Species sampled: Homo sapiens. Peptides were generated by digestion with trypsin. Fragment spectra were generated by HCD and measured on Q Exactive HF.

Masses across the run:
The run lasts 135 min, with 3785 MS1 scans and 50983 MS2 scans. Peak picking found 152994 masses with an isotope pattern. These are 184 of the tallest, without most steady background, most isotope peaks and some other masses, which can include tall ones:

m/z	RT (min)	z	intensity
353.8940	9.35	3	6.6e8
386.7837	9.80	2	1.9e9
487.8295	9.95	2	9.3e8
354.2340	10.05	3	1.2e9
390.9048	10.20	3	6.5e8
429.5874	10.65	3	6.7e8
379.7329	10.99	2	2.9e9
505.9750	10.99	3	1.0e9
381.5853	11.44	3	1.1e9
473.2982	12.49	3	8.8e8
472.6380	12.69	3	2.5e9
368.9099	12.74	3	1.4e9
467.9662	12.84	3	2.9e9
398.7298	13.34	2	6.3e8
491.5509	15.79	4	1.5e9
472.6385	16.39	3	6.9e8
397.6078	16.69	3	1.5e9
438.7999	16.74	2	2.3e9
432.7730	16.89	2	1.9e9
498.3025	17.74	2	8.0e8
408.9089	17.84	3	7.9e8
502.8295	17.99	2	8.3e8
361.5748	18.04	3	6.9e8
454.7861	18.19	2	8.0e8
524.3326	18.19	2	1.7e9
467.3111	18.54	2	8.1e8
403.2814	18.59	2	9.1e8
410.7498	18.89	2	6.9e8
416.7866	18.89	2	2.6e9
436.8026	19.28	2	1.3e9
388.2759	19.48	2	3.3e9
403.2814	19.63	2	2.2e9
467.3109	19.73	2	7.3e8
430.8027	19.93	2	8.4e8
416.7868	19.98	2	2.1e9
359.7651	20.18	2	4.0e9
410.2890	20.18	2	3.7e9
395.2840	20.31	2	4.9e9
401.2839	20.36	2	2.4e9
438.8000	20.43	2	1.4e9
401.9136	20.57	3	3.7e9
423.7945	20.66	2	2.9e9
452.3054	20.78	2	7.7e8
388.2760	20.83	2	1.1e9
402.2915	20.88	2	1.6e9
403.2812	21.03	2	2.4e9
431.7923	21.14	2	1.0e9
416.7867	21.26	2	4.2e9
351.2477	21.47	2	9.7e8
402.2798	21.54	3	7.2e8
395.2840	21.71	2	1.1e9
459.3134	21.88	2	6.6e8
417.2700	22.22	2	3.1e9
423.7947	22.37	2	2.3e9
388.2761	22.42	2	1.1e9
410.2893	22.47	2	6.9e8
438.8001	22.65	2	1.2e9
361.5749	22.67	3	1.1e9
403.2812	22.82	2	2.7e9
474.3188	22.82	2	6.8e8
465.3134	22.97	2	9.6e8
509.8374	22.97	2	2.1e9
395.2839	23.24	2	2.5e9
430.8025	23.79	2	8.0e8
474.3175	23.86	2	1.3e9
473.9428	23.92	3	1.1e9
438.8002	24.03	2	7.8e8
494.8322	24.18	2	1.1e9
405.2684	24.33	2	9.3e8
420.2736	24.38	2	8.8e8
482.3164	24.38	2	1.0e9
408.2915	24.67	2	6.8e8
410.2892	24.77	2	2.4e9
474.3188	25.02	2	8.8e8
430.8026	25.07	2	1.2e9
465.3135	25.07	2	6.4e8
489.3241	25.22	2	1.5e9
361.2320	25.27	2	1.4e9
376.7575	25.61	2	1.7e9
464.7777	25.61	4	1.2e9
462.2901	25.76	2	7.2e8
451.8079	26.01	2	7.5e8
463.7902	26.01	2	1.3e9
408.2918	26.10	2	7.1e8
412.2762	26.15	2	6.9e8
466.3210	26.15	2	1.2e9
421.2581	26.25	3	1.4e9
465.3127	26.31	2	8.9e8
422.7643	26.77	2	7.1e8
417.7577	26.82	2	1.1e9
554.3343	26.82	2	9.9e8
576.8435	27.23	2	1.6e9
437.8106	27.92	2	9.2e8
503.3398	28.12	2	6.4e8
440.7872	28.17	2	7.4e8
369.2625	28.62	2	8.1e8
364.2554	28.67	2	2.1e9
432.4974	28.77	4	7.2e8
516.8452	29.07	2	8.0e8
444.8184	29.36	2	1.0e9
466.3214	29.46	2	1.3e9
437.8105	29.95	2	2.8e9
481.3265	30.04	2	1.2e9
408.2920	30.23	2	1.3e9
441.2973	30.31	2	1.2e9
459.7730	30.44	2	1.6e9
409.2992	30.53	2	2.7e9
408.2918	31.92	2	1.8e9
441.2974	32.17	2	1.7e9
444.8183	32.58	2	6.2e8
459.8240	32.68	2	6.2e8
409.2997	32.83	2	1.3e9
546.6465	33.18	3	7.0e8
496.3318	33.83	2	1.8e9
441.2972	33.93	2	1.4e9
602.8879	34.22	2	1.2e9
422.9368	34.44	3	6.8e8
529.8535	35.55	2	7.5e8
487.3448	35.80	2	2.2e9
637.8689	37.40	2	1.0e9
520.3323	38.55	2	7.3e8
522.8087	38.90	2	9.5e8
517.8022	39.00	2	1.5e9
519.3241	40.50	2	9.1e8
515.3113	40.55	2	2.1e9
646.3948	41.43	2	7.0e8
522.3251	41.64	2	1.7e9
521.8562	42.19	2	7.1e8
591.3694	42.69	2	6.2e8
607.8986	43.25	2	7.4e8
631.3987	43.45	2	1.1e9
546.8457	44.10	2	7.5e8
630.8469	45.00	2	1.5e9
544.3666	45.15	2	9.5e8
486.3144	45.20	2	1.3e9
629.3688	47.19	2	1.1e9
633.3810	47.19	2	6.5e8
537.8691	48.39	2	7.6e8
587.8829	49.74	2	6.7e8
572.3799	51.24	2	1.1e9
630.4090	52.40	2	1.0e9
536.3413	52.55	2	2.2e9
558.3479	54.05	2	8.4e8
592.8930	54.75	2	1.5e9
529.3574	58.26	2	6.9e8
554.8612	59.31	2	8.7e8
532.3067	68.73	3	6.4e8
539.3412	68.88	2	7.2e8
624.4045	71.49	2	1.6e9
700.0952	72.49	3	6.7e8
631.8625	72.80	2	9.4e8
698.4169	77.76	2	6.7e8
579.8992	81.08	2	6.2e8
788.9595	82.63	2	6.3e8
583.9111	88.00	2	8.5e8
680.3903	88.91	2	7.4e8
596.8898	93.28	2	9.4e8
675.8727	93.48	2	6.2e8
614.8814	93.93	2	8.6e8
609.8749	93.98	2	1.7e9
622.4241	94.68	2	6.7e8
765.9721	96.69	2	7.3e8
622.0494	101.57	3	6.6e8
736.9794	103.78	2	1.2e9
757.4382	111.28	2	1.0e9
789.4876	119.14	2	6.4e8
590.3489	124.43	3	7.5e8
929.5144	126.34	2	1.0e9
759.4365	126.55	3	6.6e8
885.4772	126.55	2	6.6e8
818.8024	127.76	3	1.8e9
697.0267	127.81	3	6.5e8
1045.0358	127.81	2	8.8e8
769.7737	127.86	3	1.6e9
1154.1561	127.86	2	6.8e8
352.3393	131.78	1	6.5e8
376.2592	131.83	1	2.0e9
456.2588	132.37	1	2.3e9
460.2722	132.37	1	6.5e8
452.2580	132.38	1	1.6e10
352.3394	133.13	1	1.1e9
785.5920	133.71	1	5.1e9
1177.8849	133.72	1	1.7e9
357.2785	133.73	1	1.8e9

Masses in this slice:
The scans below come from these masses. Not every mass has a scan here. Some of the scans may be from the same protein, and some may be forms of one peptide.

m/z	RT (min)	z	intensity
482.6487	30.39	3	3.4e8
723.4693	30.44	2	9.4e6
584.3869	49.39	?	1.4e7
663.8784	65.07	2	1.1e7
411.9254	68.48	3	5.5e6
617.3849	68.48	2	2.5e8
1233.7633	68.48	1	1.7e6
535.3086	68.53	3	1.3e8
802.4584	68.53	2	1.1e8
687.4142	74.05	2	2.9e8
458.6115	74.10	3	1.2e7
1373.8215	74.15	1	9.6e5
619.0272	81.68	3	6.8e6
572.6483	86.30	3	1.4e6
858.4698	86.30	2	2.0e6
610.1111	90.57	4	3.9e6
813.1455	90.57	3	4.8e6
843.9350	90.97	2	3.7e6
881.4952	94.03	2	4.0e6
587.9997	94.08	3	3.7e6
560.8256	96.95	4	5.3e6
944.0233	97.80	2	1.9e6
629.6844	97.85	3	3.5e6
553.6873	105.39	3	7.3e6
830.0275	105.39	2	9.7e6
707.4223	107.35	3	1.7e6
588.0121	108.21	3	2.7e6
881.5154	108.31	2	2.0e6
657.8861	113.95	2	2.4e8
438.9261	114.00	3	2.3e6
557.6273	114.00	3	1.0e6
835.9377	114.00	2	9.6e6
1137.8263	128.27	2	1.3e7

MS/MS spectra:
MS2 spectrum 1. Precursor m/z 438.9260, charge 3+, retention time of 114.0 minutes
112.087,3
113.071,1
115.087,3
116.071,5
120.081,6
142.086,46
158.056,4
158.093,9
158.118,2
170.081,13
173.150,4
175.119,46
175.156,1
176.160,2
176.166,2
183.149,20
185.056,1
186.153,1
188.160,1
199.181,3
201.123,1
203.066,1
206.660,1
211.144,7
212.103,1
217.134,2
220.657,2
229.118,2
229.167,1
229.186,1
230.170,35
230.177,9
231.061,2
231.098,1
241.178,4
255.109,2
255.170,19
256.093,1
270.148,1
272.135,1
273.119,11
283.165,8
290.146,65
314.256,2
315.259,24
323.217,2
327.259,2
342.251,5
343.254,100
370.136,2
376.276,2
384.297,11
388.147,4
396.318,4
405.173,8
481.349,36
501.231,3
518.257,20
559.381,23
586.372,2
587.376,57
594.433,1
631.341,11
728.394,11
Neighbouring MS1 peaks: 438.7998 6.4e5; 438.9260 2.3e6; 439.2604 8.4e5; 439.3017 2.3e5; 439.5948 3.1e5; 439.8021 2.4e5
Match: [+229.1629]-LPFPIIDDR
Est. probability: 99%
Protein: Peroxiredoxin-6 (PRDX6, P30041)
Fragment ions: 175.119 = y1; 290.146 = y2; 405.173 = y3; 518.257 = y4; 631.341 = y5; 728.394 = y6; 343.254 = b1; 587.376 = b3; 158.093 = y1-NH3; 272.135 = y2-H2O; 273.119 = y2-NH3; 388.147 = y3-NH3; 501.231 = y4-NH3; 315.259 = a1; 559.381 = a3; 183.149 = int. PI-CO; 201.123 = int. ID-CO; 203.066 = int. DD-CO; 211.144 = int. PI; 229.118 = int. ID; 231.061 = int. DD; 112.087 = R-NH3 immonium; 120.081 = F immonium; 230.170 = whole tag

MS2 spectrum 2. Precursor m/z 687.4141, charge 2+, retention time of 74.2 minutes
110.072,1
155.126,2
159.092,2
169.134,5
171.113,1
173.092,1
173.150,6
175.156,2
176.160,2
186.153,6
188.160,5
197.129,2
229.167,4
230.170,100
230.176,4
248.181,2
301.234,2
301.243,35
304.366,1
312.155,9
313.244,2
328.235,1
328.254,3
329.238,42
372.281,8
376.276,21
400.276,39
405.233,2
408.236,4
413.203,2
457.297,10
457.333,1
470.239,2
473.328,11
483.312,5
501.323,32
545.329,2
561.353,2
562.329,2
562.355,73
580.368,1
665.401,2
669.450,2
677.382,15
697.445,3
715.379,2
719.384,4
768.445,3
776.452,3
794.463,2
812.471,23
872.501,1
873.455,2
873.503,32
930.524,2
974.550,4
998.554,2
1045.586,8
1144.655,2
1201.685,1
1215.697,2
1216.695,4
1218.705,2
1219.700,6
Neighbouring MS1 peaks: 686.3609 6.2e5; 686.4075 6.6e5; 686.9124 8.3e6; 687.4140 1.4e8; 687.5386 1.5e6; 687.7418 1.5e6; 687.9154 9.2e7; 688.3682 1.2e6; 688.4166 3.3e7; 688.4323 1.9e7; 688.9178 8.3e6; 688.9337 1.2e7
Match: [+229.1629]-VATPVDWK[+229.1629]
Est. probability: 99%
Protein: Peroxiredoxin-6 (PRDX6, P30041)
Fragment ions: 376.276 = y1; 562.355 = y2; 677.382 = y3; 776.452 = y4; 873.503 = y5; 974.550 = y6; 1045.586 = y7; 329.238 = b1; 400.276 = b2; 501.323 = b3; 697.445 = b5; 812.471 = b6; 998.554 = b7; 545.329 = y2-NH3; 483.312 = b3-H2O; 580.368 = b4-H2O; 794.463 = b6-H2O; 301.243 = a1; 372.281 = a2; 473.328 = a3; 669.450 = a5; 169.134 = int. PV-CO; 173.092 = int. AT; 197.129 = int. PV; 312.155 = int. PVD; 413.203 = int. TPVD; 159.092 = W immonium; 230.170 = whole tag

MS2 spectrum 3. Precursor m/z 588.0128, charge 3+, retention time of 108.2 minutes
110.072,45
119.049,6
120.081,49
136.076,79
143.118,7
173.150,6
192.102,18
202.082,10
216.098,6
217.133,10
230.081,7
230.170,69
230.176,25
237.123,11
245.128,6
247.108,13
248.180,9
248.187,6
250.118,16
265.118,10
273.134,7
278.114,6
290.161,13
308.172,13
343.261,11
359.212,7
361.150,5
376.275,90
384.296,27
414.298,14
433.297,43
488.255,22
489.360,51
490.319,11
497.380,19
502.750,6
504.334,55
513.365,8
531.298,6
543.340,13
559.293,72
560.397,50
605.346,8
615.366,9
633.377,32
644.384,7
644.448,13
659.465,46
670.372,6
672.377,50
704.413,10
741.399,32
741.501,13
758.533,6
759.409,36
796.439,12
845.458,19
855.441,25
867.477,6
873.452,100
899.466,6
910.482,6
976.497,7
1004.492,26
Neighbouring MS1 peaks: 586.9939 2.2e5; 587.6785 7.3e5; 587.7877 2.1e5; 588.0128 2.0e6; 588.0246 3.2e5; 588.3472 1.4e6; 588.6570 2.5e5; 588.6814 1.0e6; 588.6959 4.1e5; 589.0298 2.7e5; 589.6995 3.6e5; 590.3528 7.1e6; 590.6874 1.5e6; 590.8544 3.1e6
Match: [+229.1629]-EEAISNMVVALK[+229.1629]
Est. probability: 99%
Protein: Acetyl-CoA carboxylase 1 (ACACA, Q13085) (or a close relative)
Fragment ions: 376.275 = y1; 489.360 = y2; 560.397 = y3; 659.465 = y4; 758.533 = y5; 359.212 = b1; 488.255 = b2; 559.293 = b3; 672.377 = b4; 759.409 = b5; 873.452 = b6; 1004.492 = b7; 741.501 = y5-NH3; 741.399 = b5-H2O; 855.441 = b6-H2O; 531.298 = a3; 644.384 = a4; 845.458 = a6; 976.497 = a7; 202.082 = int. SN; 230.170 = whole tag

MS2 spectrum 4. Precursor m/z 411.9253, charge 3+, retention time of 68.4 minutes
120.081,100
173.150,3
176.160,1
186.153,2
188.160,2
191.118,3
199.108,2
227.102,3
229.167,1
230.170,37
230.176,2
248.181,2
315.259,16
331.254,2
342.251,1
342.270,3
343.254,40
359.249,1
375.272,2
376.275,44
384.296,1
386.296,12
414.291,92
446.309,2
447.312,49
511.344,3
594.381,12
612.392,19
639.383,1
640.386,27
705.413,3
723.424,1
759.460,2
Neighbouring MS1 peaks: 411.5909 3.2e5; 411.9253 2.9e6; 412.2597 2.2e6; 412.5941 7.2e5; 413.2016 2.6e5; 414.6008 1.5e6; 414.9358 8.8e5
Match: [+229.1629]-LAPEFAK[+229.1629]
Est. probability: 99%
Protein: Peroxiredoxin-6 (PRDX6, P30041)
Fragment ions: 376.275 = y1; 447.312 = y2; 594.381 = y3; 723.424 = y4; 343.254 = b1; 414.291 = b2; 511.344 = b3; 640.386 = b4; 359.249 = y1-NH3; 705.413 = y4-H2O; 315.259 = a1; 386.296 = a2; 612.392 = a4; 199.108 = int. PE-CO; 227.102 = int. PE; 120.081 = F immonium; 230.170 = whole tag

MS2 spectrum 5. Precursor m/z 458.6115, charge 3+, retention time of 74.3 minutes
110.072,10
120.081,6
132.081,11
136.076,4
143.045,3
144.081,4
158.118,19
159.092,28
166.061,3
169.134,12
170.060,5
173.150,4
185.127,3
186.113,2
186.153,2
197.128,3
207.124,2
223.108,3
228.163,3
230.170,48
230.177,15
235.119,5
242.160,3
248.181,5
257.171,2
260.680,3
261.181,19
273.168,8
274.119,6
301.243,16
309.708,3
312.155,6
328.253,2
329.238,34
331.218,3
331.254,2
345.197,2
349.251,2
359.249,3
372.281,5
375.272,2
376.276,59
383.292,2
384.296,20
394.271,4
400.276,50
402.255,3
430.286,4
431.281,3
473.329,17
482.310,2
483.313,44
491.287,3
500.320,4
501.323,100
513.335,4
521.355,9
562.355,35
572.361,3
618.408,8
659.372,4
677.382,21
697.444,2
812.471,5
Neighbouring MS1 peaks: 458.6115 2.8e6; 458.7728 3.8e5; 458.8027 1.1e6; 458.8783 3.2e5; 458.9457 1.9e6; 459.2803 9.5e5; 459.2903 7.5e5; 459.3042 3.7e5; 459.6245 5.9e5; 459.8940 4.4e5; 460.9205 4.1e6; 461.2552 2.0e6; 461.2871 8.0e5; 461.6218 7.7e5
Same neutral mass as scan 2, in a different charge state and at about the same time. Shared peaks include that scan's b1, b2, b3, b5, b6, y1, y2 and y3.
Match: [+229.1629]-VATPVDWK[+229.1629]
Est. probability: 99%
Protein: Peroxiredoxin-6 (PRDX6, P30041)
Fragment ions: 376.276 = y1; 562.355 = y2; 677.382 = y3; 329.238 = b1; 400.276 = b2; 501.323 = b3; 697.444 = b5; 812.471 = b6; 359.249 = y1-NH3; 273.168 = y2-NH3^2; 659.372 = y3-H2O; 483.313 = b3-H2O; 301.243 = a1; 372.281 = a2; 473.329 = a3; 169.134 = int. PV-CO; 197.128 = int. PV; 312.155 = int. PVD; 159.092 = W immonium; 230.170 = whole tag

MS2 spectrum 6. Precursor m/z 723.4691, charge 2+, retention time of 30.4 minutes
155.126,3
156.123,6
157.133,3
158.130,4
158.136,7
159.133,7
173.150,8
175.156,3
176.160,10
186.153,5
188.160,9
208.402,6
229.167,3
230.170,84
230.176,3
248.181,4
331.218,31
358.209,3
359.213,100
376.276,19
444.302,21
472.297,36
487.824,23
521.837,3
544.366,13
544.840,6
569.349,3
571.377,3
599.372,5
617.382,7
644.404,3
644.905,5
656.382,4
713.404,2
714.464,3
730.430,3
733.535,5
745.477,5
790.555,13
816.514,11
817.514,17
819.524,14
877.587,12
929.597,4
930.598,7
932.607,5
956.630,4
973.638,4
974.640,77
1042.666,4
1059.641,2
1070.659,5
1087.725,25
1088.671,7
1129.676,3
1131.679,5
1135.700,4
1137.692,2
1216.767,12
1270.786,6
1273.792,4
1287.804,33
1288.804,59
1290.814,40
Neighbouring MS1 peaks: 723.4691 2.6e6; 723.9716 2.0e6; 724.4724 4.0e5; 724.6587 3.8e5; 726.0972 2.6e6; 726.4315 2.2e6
Match: [+229.1629]-ELPSGK[+229.1629]K[+229.1629]
Est. probability: 99%
Protein: Peroxiredoxin-6 (PRDX6, P30041) (or a close relative)
Fragment ions: 376.276 = y1; 733.535 = y2; 790.555 = y3; 877.587 = y4; 974.640 = y5; 487.824 = y5^2; 1087.725 = y6; 544.366 = y6^2; 359.213 = b1; 472.297 = b2; 569.349 = b3; 656.382 = b4; 713.404 = b5; 1070.659 = b6; 956.630 = y5-H2O; 331.218 = a1; 444.302 = a2; 1042.666 = a6; 714.464 = precursor-H2O^2; 599.372 = int. PSGK[+229.1629]; 230.170 = whole tag

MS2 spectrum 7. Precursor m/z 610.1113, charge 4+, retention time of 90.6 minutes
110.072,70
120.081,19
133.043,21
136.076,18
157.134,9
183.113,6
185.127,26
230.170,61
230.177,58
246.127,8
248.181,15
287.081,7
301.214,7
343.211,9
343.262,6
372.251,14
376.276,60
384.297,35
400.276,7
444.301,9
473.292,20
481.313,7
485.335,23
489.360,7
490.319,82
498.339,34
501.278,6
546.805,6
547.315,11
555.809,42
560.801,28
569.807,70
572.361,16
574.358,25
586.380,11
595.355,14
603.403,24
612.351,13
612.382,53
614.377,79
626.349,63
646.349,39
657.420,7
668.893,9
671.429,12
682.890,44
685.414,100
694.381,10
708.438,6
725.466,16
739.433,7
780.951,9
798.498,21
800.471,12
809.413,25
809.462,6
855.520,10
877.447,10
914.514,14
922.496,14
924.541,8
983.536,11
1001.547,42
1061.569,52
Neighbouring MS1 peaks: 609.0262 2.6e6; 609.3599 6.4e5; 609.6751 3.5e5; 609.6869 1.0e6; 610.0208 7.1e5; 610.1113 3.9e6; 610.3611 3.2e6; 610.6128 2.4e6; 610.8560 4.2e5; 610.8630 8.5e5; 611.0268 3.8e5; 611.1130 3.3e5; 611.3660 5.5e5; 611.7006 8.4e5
Match: [+229.1629]-TIQVENSHLILTGAGALNK[+229.1629]
Est. probability: 99%
Protein: Acetyl-CoA carboxylase 1 (ACACA, Q13085)
Fragment ions: 376.276 = y1; 490.319 = y2; 603.403 = y3; 444.301 = b2; 572.361 = b3; 671.429 = b4; 800.471 = b5; 914.514 = b6; 1001.547 = b7; 569.807 = b8^2; 626.349 = b9^2; 682.890 = b10^2; 739.433 = b11^2; 473.292 = y2-NH3; 586.380 = y3-NH3; 657.420 = y4-NH3; 983.536 = b7-H2O; 560.801 = b8-H2O^2; 780.951 = b12-H2O^2; 809.462 = b13-H2O^2; 110.072 = H immonium; 230.170 = whole tag

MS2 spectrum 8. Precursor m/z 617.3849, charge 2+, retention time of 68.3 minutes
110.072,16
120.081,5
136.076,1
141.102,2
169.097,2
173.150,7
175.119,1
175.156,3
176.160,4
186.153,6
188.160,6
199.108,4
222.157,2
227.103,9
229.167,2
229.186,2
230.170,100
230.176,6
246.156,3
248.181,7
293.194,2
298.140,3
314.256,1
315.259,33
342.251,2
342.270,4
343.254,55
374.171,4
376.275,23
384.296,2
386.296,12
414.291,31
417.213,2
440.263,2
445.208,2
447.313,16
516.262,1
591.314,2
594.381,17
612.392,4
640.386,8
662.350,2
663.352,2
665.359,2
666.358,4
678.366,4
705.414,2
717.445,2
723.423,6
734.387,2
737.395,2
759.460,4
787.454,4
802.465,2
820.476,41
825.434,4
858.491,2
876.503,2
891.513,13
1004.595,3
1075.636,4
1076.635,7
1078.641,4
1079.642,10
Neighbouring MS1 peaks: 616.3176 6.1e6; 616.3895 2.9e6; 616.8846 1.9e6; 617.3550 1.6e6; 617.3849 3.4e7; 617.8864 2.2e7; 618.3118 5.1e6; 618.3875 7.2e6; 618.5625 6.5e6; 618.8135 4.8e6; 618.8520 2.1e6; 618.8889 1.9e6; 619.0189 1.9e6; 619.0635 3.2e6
The same neutral mass as scan 4, in a different charge state and at about the same time. Shared peaks include scan 4's b1, b2, b4, y1, y2, y3 and y4.
Match: [+229.1629]-LAPEFAK[+229.1629]
Est. probability: 99%
Protein: Peroxiredoxin-6 (PRDX6, P30041)
Fragment ions: 376.275 = y1; 447.313 = y2; 594.381 = y3; 723.423 = y4; 820.476 = y5; 891.513 = y6; 343.254 = b1; 414.291 = b2; 640.386 = b4; 787.454 = b5; 858.491 = b6; 705.414 = y4-H2O; 802.465 = y5-H2O; 315.259 = a1; 386.296 = a2; 612.392 = a4; 759.460 = a5; 141.102 = int. AP-CO; 169.097 = int. AP; 199.108 = int. PE-CO; 227.103 = int. PE; 298.140 = int. APE; 374.171 = int. PEF; 445.208 = int. APEF; 120.081 = F immonium; 230.170 = whole tag

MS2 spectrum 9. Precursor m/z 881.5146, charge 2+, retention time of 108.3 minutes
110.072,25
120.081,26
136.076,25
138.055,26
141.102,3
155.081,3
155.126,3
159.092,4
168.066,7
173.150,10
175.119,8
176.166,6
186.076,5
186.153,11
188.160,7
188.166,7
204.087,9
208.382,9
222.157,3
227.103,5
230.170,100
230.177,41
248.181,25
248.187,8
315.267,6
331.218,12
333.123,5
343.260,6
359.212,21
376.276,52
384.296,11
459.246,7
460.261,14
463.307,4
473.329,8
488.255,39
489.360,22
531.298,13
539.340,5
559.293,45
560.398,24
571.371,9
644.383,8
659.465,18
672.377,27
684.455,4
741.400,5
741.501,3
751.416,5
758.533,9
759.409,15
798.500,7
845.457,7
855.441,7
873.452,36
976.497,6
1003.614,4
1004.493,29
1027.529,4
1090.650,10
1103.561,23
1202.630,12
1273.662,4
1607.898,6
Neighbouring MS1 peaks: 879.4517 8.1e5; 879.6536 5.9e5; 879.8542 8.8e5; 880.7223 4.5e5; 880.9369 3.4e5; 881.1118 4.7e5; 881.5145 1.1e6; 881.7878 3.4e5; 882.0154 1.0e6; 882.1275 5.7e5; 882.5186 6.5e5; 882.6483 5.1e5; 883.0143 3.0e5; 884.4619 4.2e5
The same neutral mass as scan 3, in a different charge state and at about the same time. Recurring here: scan 3's b5, b6, b7, y1, y2, y3, y4 and y5.
Match: [+229.1629]-EEAISNMVVALK[+229.1629]
Est. probability: 99%
Protein: Acetyl-CoA carboxylase 1 (ACACA, Q13085) (or a close relative)
Fragment ions: 376.276 = y1; 489.360 = y2; 560.398 = y3; 659.465 = y4; 758.533 = y5; 1003.614 = y7; 1090.650 = y8; 359.212 = b1; 488.255 = b2; 559.293 = b3; 672.377 = b4; 759.409 = b5; 873.452 = b6; 1004.493 = b7; 1103.561 = b8; 1202.630 = b9; 1273.662 = b10; 741.501 = y5-NH3; 741.400 = b5-H2O; 855.441 = b6-H2O; 331.218 = a1; 460.261 = a2; 531.298 = a3; 644.383 = a4; 845.457 = a6; 976.497 = a7; 333.123 = int. SNM; 230.170 = whole tag

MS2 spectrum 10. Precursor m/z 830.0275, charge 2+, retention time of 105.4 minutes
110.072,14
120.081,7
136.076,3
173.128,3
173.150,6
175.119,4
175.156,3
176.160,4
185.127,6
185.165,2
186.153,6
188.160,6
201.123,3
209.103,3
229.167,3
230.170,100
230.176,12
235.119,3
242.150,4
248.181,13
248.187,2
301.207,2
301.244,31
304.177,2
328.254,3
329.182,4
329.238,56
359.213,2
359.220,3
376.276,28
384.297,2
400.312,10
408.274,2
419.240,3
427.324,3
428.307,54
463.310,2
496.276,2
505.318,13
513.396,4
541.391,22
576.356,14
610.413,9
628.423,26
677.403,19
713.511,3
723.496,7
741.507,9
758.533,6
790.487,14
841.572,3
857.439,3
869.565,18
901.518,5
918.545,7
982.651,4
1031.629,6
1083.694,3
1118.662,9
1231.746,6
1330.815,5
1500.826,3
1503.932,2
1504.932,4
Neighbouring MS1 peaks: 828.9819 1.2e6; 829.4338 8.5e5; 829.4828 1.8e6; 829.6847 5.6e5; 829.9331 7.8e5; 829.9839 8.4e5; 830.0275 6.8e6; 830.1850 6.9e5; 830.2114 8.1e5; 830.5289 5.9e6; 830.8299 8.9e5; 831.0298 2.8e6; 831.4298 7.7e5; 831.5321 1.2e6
Match: [+229.1629]-VVISLQLTAEK[+229.1629]
Est. probability: 99%
Protein: Peroxiredoxin-6 (PRDX6, P30041)
Fragment ions: 376.276 = y1; 505.318 = y2; 576.356 = y3; 677.403 = y4; 790.487 = y5; 918.545 = y6; 1031.629 = y7; 1118.662 = y8; 1231.746 = y9; 1330.815 = y10; 329.238 = b1; 428.307 = b2; 541.391 = b3; 628.423 = b4; 741.507 = b5; 869.565 = b6; 982.651 = b7; 1083.694 = b8; 901.518 = y6-NH3; 610.413 = b4-H2O; 723.496 = b5-H2O; 301.244 = a1; 400.312 = a2; 513.396 = a3; 713.511 = a5; 841.572 = a6; 173.128 = int. IS-CO; 201.123 = int. IS; 242.150 = int. LQ; 329.182 = int. SLQ; 230.170 = whole tag

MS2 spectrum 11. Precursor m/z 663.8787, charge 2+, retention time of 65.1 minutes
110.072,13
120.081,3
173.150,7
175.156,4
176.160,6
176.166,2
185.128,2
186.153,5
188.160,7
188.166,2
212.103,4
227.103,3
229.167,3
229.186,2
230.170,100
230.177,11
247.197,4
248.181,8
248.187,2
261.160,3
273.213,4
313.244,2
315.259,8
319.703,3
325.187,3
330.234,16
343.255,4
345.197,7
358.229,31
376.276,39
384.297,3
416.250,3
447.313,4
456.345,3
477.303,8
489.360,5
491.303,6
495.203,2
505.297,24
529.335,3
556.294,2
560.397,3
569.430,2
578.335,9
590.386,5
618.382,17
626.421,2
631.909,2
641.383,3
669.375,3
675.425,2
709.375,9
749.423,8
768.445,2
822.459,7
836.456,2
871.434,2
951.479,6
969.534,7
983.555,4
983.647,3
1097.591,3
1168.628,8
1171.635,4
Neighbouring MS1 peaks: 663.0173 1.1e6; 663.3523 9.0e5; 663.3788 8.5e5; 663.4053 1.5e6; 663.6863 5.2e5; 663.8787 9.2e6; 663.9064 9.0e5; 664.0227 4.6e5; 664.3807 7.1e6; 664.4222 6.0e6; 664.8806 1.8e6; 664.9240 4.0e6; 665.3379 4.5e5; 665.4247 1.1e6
Match: [+229.1629]-QFLMSDK[+229.1629]
Est. probability: 99%
Protein: Beta-arrestin-1 (ARRB1, P49407)
Fragment ions: 376.276 = y1; 491.303 = y2; 578.335 = y3; 709.375 = y4; 822.459 = y5; 969.534 = y6; 358.229 = b1; 505.297 = b2; 618.382 = b3; 749.423 = b4; 836.456 = b5; 951.479 = b6; 330.234 = a1; 477.303 = a2; 590.386 = a3; 261.160 = int. FL; 120.081 = F immonium; 230.170 = whole tag

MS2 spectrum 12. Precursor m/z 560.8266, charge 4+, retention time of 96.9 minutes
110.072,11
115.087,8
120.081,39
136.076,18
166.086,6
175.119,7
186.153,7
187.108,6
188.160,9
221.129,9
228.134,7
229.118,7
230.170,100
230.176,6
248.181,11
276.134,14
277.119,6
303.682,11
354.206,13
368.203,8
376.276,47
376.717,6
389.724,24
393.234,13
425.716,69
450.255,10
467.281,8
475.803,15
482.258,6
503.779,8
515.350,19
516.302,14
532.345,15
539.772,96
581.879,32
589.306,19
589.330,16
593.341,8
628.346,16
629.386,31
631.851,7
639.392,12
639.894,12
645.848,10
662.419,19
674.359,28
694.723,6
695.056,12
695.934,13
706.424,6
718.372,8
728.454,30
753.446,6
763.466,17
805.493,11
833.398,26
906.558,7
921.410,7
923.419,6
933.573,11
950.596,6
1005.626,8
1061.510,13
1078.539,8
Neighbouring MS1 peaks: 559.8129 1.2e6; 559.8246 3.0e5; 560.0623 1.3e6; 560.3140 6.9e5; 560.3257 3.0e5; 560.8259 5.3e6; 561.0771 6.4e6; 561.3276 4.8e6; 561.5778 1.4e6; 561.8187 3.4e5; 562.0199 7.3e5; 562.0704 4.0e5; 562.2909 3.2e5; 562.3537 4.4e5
Match: [+229.1629]-YGREDLDVLGLTFRK[+229.1629]
Est. probability: 99%
Protein: Beta-arrestin-1 (ARRB1, P49407)
Fragment ions: 376.276 = y1; 950.596 = y6; 475.803 = y6^2; 532.345 = y7^2; 581.879 = y8^2; 639.392 = y9^2; 695.934 = y10^2; 753.446 = y11^2; 393.234 = b1; 450.255 = b2; 303.682 = b3^2; 368.203 = b4^2; 425.716 = b5^2; 482.258 = b6^2; 1078.539 = b7; 539.772 = b7^2; 589.306 = b8^2; 645.848 = b9^2; 674.359 = b10^2; 515.350 = y2-NH3; 662.419 = y3-NH3; 763.466 = y4-NH3; 933.573 = y6-NH3; 589.330 = b3-NH3; 718.372 = b4-NH3; 833.398 = b5-NH3; 1061.510 = b7-NH3; 229.118 = int. DL; 120.081 = F immonium; 136.076 = Y immonium; 230.170 = whole tag; 639.894 = y9^2+i

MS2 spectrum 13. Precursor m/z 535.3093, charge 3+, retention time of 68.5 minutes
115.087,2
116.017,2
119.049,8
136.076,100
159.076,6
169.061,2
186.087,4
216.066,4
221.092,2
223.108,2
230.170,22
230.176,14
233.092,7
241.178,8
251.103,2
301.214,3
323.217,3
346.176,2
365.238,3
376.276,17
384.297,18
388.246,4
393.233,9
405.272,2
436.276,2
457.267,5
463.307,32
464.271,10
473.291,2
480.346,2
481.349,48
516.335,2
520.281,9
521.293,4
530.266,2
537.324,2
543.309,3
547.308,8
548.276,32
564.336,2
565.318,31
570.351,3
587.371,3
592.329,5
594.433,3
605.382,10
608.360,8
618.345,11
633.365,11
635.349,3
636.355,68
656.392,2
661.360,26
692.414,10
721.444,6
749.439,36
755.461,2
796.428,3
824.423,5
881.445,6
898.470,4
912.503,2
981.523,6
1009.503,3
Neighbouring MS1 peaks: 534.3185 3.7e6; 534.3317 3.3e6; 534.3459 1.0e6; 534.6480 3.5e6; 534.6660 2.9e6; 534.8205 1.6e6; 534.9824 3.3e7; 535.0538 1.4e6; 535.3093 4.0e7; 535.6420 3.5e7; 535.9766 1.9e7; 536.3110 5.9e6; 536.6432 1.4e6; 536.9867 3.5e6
Match: [+229.1629]-YATALYSAASK[+229.1629]
Est. probability: 99%
Protein: ATP synthase peripheral stalk subunit OSCP, mitochondrial (ATP5PO, P48047)
Fragment ions: 376.276 = y1; 463.307 = y2; 605.382 = y4; 692.414 = y5; 393.233 = b1; 464.271 = b2; 565.318 = b3; 636.355 = b4; 749.439 = b5; 912.503 = b6; 516.335 = y3-H2O; 587.371 = y4-H2O; 547.308 = b3-H2O; 618.345 = b4-H2O; 981.523 = b7-H2O; 365.238 = a1; 436.276 = a2; 537.324 = a3; 608.360 = a4; 721.444 = a5; 159.076 = int. SA; 223.108 = int. YS-CO; 233.092 = int. YS-H2O; 251.103 = int. YS; 136.076 = Y immonium; 230.170 = whole tag

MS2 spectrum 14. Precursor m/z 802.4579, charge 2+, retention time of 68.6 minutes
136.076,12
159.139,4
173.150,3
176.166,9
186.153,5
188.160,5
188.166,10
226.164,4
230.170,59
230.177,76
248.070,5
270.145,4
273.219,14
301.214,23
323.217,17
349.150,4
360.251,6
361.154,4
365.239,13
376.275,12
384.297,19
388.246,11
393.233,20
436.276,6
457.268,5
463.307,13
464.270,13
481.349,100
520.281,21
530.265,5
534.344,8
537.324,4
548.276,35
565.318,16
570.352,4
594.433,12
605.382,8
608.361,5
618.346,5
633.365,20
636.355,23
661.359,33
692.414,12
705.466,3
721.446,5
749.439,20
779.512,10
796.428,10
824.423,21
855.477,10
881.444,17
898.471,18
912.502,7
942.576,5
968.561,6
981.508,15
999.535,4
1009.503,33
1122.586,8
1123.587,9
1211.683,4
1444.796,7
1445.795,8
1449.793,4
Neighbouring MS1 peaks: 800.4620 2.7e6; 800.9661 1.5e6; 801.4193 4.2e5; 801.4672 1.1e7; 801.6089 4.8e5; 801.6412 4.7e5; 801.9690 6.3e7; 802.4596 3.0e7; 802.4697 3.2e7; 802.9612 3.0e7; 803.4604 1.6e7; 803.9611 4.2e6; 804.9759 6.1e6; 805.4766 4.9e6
Same neutral mass as scan 13, at another charge and at about the same time. The peaks in common include that scan's b3, b4, b5, b6, y1, y2, y4 and y5.
Match: [+229.1629]-YATALYSAASK[+229.1629]
Est. probability: 99%
Protein: ATP synthase peripheral stalk subunit OSCP, mitochondrial (ATP5PO, P48047)
Fragment ions: 376.275 = y1; 463.307 = y2; 534.344 = y3; 605.382 = y4; 692.414 = y5; 855.477 = y6; 968.561 = y7; 1211.683 = y10; 393.233 = b1; 464.270 = b2; 565.318 = b3; 636.355 = b4; 749.439 = b5; 912.502 = b6; 999.535 = b7; 618.346 = b4-H2O; 365.239 = a1; 436.276 = a2; 537.324 = a3; 608.361 = a4; 721.446 = a5; 136.076 = Y immonium; 230.170 = whole tag

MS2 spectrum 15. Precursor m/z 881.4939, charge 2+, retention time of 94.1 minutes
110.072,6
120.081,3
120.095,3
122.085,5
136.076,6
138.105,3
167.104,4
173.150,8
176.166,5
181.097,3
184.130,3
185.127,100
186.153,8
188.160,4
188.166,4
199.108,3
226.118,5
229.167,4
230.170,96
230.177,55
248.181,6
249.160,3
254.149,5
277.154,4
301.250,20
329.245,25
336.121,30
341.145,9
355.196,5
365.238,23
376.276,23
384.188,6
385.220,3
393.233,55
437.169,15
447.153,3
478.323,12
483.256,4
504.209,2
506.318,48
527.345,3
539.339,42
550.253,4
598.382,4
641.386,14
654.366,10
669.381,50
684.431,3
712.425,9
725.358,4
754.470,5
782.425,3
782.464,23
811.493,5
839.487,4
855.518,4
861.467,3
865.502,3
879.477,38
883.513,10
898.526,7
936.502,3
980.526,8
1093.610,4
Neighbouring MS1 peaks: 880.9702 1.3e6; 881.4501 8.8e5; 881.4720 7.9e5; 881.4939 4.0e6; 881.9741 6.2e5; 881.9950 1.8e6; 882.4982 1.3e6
Match: [+229.1629]-YLYLTPQDYK[+229.1629]
Est. probability: 99%
Protein: Acetyl-CoA carboxylase 1 (ACACA, Q13085)
Fragment ions: 376.276 = y1; 539.339 = y2; 654.366 = y3; 782.425 = y4; 879.477 = y5; 980.526 = y6; 1093.610 = y7; 393.233 = b1; 506.318 = b2; 669.381 = b3; 782.464 = b4; 883.513 = b5; 861.467 = y5-H2O; 865.502 = b5-H2O; 365.238 = a1; 478.323 = a2; 641.386 = a3; 754.470 = a4; 855.518 = a5; 181.097 = int. TP-H2O; 199.108 = int. TP; 226.118 = int. PQ; 249.160 = int. LY-CO; 277.154 = int. LY; 341.145 = int. PQD; 504.209 = int. PQDY; 136.076 = Y immonium; 230.170 = whole tag

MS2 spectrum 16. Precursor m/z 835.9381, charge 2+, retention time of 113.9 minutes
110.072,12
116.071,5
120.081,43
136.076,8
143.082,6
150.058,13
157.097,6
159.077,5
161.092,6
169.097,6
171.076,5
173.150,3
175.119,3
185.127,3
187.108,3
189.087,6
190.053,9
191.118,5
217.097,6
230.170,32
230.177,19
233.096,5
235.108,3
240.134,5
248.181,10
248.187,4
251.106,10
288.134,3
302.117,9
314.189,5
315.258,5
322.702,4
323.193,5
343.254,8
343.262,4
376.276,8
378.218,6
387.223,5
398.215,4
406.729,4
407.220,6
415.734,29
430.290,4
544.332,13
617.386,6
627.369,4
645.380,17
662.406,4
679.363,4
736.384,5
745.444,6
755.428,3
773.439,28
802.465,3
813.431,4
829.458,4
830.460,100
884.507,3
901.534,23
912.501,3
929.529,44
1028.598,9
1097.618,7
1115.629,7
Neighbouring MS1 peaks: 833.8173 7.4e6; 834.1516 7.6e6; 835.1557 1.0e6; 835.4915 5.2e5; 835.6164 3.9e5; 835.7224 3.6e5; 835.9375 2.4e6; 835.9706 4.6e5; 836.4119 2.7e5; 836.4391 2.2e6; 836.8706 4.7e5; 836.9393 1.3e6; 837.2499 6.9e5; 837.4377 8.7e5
Match: [+229.1629]-LSNTQGVVSAFSTM
Est. probability: 99%
Protein: ATP synthase peripheral stalk subunit OSCP, mitochondrial (ATP5PO, P48047)
Fragment ions: 150.058 = y1; 251.106 = y2; 343.254 = b1; 430.290 = b2; 544.332 = b3; 645.380 = b4; 773.439 = b5; 830.460 = b6; 929.529 = b7; 1028.598 = b8; 1115.629 = b9; 233.096 = y2-H2O; 627.369 = b4-H2O; 755.428 = b5-H2O; 813.431 = b6-NH3; 912.501 = b7-NH3; 1097.618 = b9-H2O; 315.258 = a1; 617.386 = a4; 745.444 = a5; 802.465 = a6; 901.534 = a7; 157.097 = int. GV; 159.077 = int. SA; 161.092 = int. ST-CO; 169.097 = int. VS-H2O; 171.076 = int. ST-H2O; 187.108 = int. VS; 189.087 = int. ST; 217.097 = int. FS-H2O; 235.108 = int. FS; 120.081 = F immonium; 230.170 = whole tag

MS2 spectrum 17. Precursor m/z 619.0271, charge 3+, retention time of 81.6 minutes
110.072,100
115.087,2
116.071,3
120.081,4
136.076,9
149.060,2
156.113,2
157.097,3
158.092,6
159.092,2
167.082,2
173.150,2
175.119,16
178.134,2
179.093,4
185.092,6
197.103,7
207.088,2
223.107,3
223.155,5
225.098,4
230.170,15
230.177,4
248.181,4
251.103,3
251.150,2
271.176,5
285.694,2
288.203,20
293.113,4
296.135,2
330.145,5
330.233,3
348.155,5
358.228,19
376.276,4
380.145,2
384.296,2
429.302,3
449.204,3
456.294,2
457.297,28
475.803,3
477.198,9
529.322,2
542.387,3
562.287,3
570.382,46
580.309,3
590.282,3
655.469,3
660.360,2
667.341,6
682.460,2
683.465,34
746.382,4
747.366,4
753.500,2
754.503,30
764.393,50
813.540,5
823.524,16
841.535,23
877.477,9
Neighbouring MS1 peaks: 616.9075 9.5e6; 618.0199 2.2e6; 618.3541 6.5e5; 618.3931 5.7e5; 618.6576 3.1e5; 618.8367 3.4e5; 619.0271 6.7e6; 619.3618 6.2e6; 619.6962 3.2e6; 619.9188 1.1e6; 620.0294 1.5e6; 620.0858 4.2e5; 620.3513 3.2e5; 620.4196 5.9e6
Match: [+229.1629]-QVLIASHLPSYELR
Est. probability: 99%
Protein: Acetyl-CoA carboxylase 1 (ACACA, Q13085)
Fragment ions: 175.119 = y1; 288.203 = y2; 580.309 = y4; 667.341 = y5; 764.393 = y6; 877.477 = y7; 358.228 = b1; 457.297 = b2; 570.382 = b3; 683.465 = b4; 754.503 = b5; 841.535 = b6; 158.092 = y1-NH3; 271.176 = y2-NH3; 746.382 = y6-H2O; 747.366 = y6-NH3; 823.524 = b6-H2O; 330.233 = a1; 429.302 = a2; 542.387 = a3; 655.469 = a4; 813.540 = a6; 157.097 = int. PS-CO; 167.082 = int. PS-H2O; 185.092 = int. PS; 197.103 = int. SH-CO; 207.088 = int. SH-H2O; 223.107 = int. SY-CO; 223.155 = int. HL-CO; 225.098 = int. SH; 251.103 = int. SY; 251.150 = int. HL; 293.113 = int. YE; 296.135 = int. ASH; 330.145 = int. PSY-H2O; 348.155 = int. PSY; 380.145 = int. SYE; 477.198 = int. PSYE; 590.282 = int. PSYEL; 110.072 = H immonium; 136.076 = Y immonium; 230.170 = whole tag

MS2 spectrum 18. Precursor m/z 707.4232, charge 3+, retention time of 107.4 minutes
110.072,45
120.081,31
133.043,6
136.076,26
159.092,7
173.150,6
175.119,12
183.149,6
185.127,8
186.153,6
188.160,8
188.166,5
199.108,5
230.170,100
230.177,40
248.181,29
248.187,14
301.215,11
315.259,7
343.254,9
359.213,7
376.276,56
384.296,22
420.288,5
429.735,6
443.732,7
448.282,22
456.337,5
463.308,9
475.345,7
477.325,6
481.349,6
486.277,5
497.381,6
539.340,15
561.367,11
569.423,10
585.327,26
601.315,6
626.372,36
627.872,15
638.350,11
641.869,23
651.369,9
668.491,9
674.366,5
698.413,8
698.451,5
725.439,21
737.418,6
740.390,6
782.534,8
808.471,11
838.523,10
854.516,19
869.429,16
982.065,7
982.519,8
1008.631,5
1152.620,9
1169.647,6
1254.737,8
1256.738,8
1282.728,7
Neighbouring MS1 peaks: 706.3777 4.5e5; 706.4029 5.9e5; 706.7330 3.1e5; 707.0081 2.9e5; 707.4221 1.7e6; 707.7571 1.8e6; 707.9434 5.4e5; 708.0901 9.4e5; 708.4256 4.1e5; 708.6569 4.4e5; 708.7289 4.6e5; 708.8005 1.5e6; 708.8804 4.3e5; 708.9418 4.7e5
Match: [+229.1629]-EGANREILGIIVSYK[+229.1629]
Est. probability: 99%
Protein: Beta-arrestin-1 (ARRB1, P49407)
Fragment ions: 376.276 = y1; 539.340 = y2; 626.372 = y3; 725.439 = y4; 838.523 = y5; 1008.631 = y7; 359.213 = b1; 601.315 = b4; 443.732 = b6^2; 1169.647 = b9; 585.327 = b9^2; 1282.728 = b10; 641.869 = b10^2; 698.413 = b11^2; 740.390 = b5-NH3; 869.429 = b6-NH3; 982.519 = b7-NH3; 1152.620 = b9-NH3; 1254.737 = a10; 136.076 = Y immonium; 230.170 = whole tag

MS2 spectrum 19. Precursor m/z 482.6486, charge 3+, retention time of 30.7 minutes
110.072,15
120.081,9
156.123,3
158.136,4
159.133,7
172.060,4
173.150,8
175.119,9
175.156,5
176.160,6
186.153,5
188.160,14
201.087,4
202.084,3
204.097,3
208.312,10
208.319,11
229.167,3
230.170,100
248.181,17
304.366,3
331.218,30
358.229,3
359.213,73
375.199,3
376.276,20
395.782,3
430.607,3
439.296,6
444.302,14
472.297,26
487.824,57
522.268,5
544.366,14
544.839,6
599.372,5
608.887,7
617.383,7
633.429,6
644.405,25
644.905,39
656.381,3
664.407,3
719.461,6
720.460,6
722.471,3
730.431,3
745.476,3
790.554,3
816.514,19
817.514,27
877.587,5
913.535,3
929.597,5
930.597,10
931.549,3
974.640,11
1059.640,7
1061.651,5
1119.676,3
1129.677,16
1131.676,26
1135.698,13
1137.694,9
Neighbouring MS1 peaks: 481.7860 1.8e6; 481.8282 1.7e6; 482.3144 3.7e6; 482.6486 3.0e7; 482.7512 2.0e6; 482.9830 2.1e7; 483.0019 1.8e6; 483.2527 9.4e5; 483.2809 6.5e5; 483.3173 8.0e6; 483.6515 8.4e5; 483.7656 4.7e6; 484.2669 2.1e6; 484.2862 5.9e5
The same neutral mass as scan 6, in a different charge state and at about the same time. Shared peaks include scan 6's b2, b4, y1, y3, y4, y5, y5^2 and y6^2.
Match: [+229.1629]-ELPSGK[+229.1629]K[+229.1629]
Est. probability: 98%
Protein: Peroxiredoxin-6 (PRDX6, P30041) (or a close relative)
Fragment ions: 376.276 = y1; 790.554 = y3; 395.782 = y3^2; 877.587 = y4; 439.296 = y4^2; 974.640 = y5; 487.824 = y5^2; 544.366 = y6^2; 359.213 = b1; 472.297 = b2; 656.381 = b4; 331.218 = a1; 444.302 = a2; 599.372 = int. PSGK[+229.1629]; 230.170 = whole tag

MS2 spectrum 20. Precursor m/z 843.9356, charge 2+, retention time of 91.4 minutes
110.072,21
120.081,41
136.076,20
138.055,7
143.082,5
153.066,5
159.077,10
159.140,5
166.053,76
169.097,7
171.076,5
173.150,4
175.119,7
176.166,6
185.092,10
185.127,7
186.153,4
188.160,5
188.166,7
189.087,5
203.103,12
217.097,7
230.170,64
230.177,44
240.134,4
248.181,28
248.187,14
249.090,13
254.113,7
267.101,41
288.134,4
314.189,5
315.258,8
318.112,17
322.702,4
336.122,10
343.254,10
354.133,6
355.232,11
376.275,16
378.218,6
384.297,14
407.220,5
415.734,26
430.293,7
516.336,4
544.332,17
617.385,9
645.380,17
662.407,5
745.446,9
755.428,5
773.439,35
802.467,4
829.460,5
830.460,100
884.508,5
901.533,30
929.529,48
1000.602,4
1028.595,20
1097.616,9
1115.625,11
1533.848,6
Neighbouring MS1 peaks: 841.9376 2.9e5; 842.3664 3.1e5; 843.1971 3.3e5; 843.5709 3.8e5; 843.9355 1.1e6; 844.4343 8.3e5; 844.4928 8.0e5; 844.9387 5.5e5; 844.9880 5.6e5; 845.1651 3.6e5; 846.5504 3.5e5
Compared with scan 16, the neutral mass is about 16.00 Da heavier. The peaks in common include scan 16's b2, b3, b4, b5, b6, b7, b8 and b9. Shifted by that mass: scan 16's y1 to 166.053, y2 to 267.101.
Match: [+229.1629]-LSNTQGVVSAFSTM[+15.9949]
Est. probability: 99%
Protein: ATP synthase peripheral stalk subunit OSCP, mitochondrial (ATP5PO, P48047)
Fragment ions: 166.053 = y1; 267.101 = y2; 354.133 = y3; 343.254 = b1; 430.293 = b2; 544.332 = b3; 645.380 = b4; 773.439 = b5; 830.460 = b6; 929.529 = b7; 1028.595 = b8; 1115.625 = b9; 203.103 = y2-CH4SO; 249.090 = y2-H2O; 336.122 = y3-H2O; 755.428 = b5-H2O; 1097.616 = b9-H2O; 315.258 = a1; 516.336 = a3; 617.385 = a4; 745.446 = a5; 802.467 = a6; 901.533 = a7; 1000.602 = a8; 159.077 = int. SA; 171.076 = int. ST-H2O; 189.087 = int. ST; 120.081 = F immonium; 230.170 = whole tag

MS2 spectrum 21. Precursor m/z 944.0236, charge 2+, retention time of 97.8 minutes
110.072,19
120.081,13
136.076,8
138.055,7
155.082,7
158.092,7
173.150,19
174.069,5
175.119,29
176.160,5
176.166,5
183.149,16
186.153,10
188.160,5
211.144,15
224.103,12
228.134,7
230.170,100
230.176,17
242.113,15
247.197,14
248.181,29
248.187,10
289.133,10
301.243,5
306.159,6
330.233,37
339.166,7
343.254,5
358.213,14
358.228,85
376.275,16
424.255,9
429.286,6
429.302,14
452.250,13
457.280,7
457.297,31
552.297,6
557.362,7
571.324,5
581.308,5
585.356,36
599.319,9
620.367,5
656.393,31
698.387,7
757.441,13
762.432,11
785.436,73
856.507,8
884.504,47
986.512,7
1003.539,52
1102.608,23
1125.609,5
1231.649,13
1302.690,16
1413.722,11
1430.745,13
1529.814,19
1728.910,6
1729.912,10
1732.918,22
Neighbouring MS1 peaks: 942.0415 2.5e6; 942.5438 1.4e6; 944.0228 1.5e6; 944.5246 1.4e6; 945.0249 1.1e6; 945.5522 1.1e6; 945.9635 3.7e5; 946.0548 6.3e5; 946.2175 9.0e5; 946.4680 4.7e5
Match: [+229.1629]-QVQAEVPGSPIFVMR
Est. probability: 99%
Protein: Acetyl-CoA carboxylase 1 (ACACA, Q13085)
Fragment ions: 175.119 = y1; 306.159 = y2; 552.297 = y4; 762.432 = y6; 1003.539 = y9; 1102.608 = y10; 1231.649 = y11; 1302.690 = y12; 1430.745 = y13; 1529.814 = y14; 358.228 = b1; 457.297 = b2; 585.356 = b3; 656.393 = b4; 785.436 = b5; 884.504 = b6; 1125.609 = b9; 158.092 = y1-NH3; 289.133 = y2-NH3; 986.512 = y9-NH3; 1413.722 = y13-NH3; 330.233 = a1; 429.302 = a2; 557.362 = a3; 757.441 = a5; 856.507 = a6; 155.082 = int. PG; 183.149 = int. PI-CO; 211.144 = int. PI; 224.103 = int. PGS-H2O; 228.134 = int. VQ; 242.113 = int. PGS; 339.166 = int. PGSP; 358.213 = int. PIF; 452.250 = int. PGSPI; 457.280 = int. PIFV; 599.319 = int. PGSPIF; 120.081 = F immonium; 230.170 = whole tag

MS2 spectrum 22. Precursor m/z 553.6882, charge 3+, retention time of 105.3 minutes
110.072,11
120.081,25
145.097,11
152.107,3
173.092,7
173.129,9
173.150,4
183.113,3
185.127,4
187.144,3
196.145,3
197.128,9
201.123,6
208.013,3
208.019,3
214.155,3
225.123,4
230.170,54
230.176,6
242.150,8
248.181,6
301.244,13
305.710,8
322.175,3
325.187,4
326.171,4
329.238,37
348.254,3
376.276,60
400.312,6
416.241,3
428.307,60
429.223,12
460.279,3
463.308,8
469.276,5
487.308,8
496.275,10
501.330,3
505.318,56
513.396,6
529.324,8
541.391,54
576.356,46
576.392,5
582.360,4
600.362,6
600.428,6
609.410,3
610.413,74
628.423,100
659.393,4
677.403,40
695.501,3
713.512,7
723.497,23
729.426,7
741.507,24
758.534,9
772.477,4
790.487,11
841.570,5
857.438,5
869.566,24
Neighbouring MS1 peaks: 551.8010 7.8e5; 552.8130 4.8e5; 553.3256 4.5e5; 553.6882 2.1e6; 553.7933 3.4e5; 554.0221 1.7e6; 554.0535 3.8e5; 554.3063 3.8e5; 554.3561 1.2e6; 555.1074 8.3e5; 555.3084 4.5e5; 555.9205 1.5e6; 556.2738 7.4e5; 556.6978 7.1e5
Same neutral mass as scan 10, at another charge and at about the same time. Recurring here: scan 10's b4, b5, b6, y1, y2, y3, y4 and y5.
Match: [+229.1629]-VVISLQLTAEK[+229.1629]
Est. probability: 99%
Protein: Peroxiredoxin-6 (PRDX6, P30041)
Fragment ions: 376.276 = y1; 505.318 = y2; 576.356 = y3; 677.403 = y4; 790.487 = y5; 329.238 = b1; 428.307 = b2; 541.391 = b3; 628.423 = b4; 741.507 = b5; 869.566 = b6; 487.308 = y2-H2O; 659.393 = y4-H2O; 772.477 = y5-H2O; 610.413 = b4-H2O; 723.497 = b5-H2O; 301.244 = a1; 400.312 = a2; 513.396 = a3; 600.428 = a4; 713.512 = a5; 841.570 = a6; 145.097 = int. TA-CO; 173.092 = int. TA; 173.129 = int. IS-CO; 183.113 = int. IS-H2O; 201.123 = int. IS; 214.155 = int. LQ-CO; 242.150 = int. LQ; 230.170 = whole tag

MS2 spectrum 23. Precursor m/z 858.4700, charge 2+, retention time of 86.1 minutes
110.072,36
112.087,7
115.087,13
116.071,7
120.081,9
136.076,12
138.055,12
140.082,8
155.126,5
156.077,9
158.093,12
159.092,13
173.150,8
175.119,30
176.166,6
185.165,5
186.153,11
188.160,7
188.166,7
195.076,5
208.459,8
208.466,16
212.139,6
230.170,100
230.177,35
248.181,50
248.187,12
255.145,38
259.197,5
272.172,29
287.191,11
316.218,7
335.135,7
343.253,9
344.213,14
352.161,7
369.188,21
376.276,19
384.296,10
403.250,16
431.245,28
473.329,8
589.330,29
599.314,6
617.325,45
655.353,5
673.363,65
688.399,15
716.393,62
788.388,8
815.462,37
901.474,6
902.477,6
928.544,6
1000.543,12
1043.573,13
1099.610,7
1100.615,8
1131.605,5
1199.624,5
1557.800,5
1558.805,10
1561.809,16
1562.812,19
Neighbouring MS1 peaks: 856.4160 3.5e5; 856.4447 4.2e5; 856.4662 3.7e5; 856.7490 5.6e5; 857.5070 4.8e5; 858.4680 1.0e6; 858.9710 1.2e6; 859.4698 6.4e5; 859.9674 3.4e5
Match: [+229.1629]-GGSWVVIDSSINPR
Est. probability: 99%
Protein: Acetyl-CoA carboxylase 1 (ACACA, Q13085)
Fragment ions: 175.119 = y1; 272.172 = y2; 673.363 = y6; 788.388 = y7; 901.474 = y8; 1000.543 = y9; 1099.610 = y10; 287.191 = b1; 344.213 = b2; 431.245 = b3; 617.325 = b4; 716.393 = b5; 815.462 = b6; 928.544 = b7; 1043.573 = b8; 158.093 = y1-NH3; 255.145 = y2-NH3; 369.188 = y3-NH3; 655.353 = y6-H2O; 599.314 = b4-H2O; 1199.624 = b10-H2O; 259.197 = a1; 316.218 = a2; 403.250 = a3; 589.330 = a4; 688.399 = a5; 112.087 = R-NH3 immonium; 159.092 = W immonium; 230.170 = whole tag; 902.477 = y8+i; 1100.615 = y10+i

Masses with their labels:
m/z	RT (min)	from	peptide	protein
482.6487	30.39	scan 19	[+229.1629]-ELPSGK[+229.1629]K[+229.1629]	PRDX6 (or a close relative)
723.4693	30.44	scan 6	[+229.1629]-ELPSGK[+229.1629]K[+229.1629]	PRDX6 (or a close relative)
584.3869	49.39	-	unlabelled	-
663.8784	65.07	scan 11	[+229.1629]-QFLMSDK[+229.1629]	ARRB1
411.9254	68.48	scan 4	[+229.1629]-LAPEFAK[+229.1629]	PRDX6
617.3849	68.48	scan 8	[+229.1629]-LAPEFAK[+229.1629]	PRDX6
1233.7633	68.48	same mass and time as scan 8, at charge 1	[+229.1629]-LAPEFAK[+229.1629]	PRDX6
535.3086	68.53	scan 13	[+229.1629]-YATALYSAASK[+229.1629]	ATP5PO
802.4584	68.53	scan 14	[+229.1629]-YATALYSAASK[+229.1629]	ATP5PO
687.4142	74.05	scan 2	[+229.1629]-VATPVDWK[+229.1629]	PRDX6
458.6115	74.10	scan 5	[+229.1629]-VATPVDWK[+229.1629]	PRDX6
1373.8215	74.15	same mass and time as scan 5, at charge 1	[+229.1629]-VATPVDWK[+229.1629]	PRDX6
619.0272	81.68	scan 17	[+229.1629]-QVLIASHLPSYELR	ACACA
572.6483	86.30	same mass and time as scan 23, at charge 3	[+229.1629]-GGSWVVIDSSINPR	ACACA
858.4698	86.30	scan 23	[+229.1629]-GGSWVVIDSSINPR	ACACA
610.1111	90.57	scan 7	[+229.1629]-TIQVENSHLILTGAGALNK[+229.1629]	ACACA
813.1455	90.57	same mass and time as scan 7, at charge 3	[+229.1629]-TIQVENSHLILTGAGALNK[+229.1629]	ACACA
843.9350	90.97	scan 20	[+229.1629]-LSNTQGVVSAFSTM[+15.9949]	ATP5PO
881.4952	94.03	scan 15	[+229.1629]-YLYLTPQDYK[+229.1629]	ACACA
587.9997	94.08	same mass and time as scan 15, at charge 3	[+229.1629]-YLYLTPQDYK[+229.1629]	ACACA
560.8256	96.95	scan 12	[+229.1629]-YGREDLDVLGLTFRK[+229.1629]	ARRB1
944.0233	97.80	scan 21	[+229.1629]-QVQAEVPGSPIFVMR	ACACA
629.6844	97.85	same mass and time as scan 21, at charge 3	[+229.1629]-QVQAEVPGSPIFVMR	ACACA
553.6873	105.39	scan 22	[+229.1629]-VVISLQLTAEK[+229.1629]	PRDX6
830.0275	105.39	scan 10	[+229.1629]-VVISLQLTAEK[+229.1629]	PRDX6
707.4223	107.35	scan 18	[+229.1629]-EGANREILGIIVSYK[+229.1629]	ARRB1
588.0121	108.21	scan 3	[+229.1629]-EEAISNMVVALK[+229.1629]	ACACA (or a close relative)
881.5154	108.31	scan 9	[+229.1629]-EEAISNMVVALK[+229.1629]	ACACA (or a close relative)
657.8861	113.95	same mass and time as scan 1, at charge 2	[+229.1629]-LPFPIIDDR	PRDX6
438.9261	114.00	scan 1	[+229.1629]-LPFPIIDDR	PRDX6
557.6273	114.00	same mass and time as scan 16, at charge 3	[+229.1629]-LSNTQGVVSAFSTM	ATP5PO
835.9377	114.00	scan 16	[+229.1629]-LSNTQGVVSAFSTM	ATP5PO
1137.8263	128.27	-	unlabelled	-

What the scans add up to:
- Scans 1, 2, 4, 5, 6, 8, 10, 19 and 22: 5 peptides of Peroxiredoxin-6 (PRDX6, P30041). These scans cover residues 57-63, 98-106, 163-173, 175-182 and 210-216 of its 224 residues. 1 of the peptides could also come from a close relative.
- Scans 3, 7, 9, 15, 17, 21 and 23: 6 peptides of Acetyl-CoA carboxylase 1 (ACACA, Q13085). These scans cover residues 336-350, 568-579, 1083-1096, 1750-1759, 1838-1856 and 2090-2103 of its 2346 residues. 1 of the peptides could also come from a close relative.
- Scans 11, 12 and 18: 3 peptides of Beta-arrestin-1 (ARRB1, P49407). These scans cover residues 63-77, 189-195 and 308-322 of its 418 residues.
- Scans 13, 14, 16 and 20: 2 peptides of ATP synthase peripheral stalk subunit OSCP, mitochondrial (ATP5PO, P48047). These scans cover residues 41-51 and 118-131 of its 213 residues.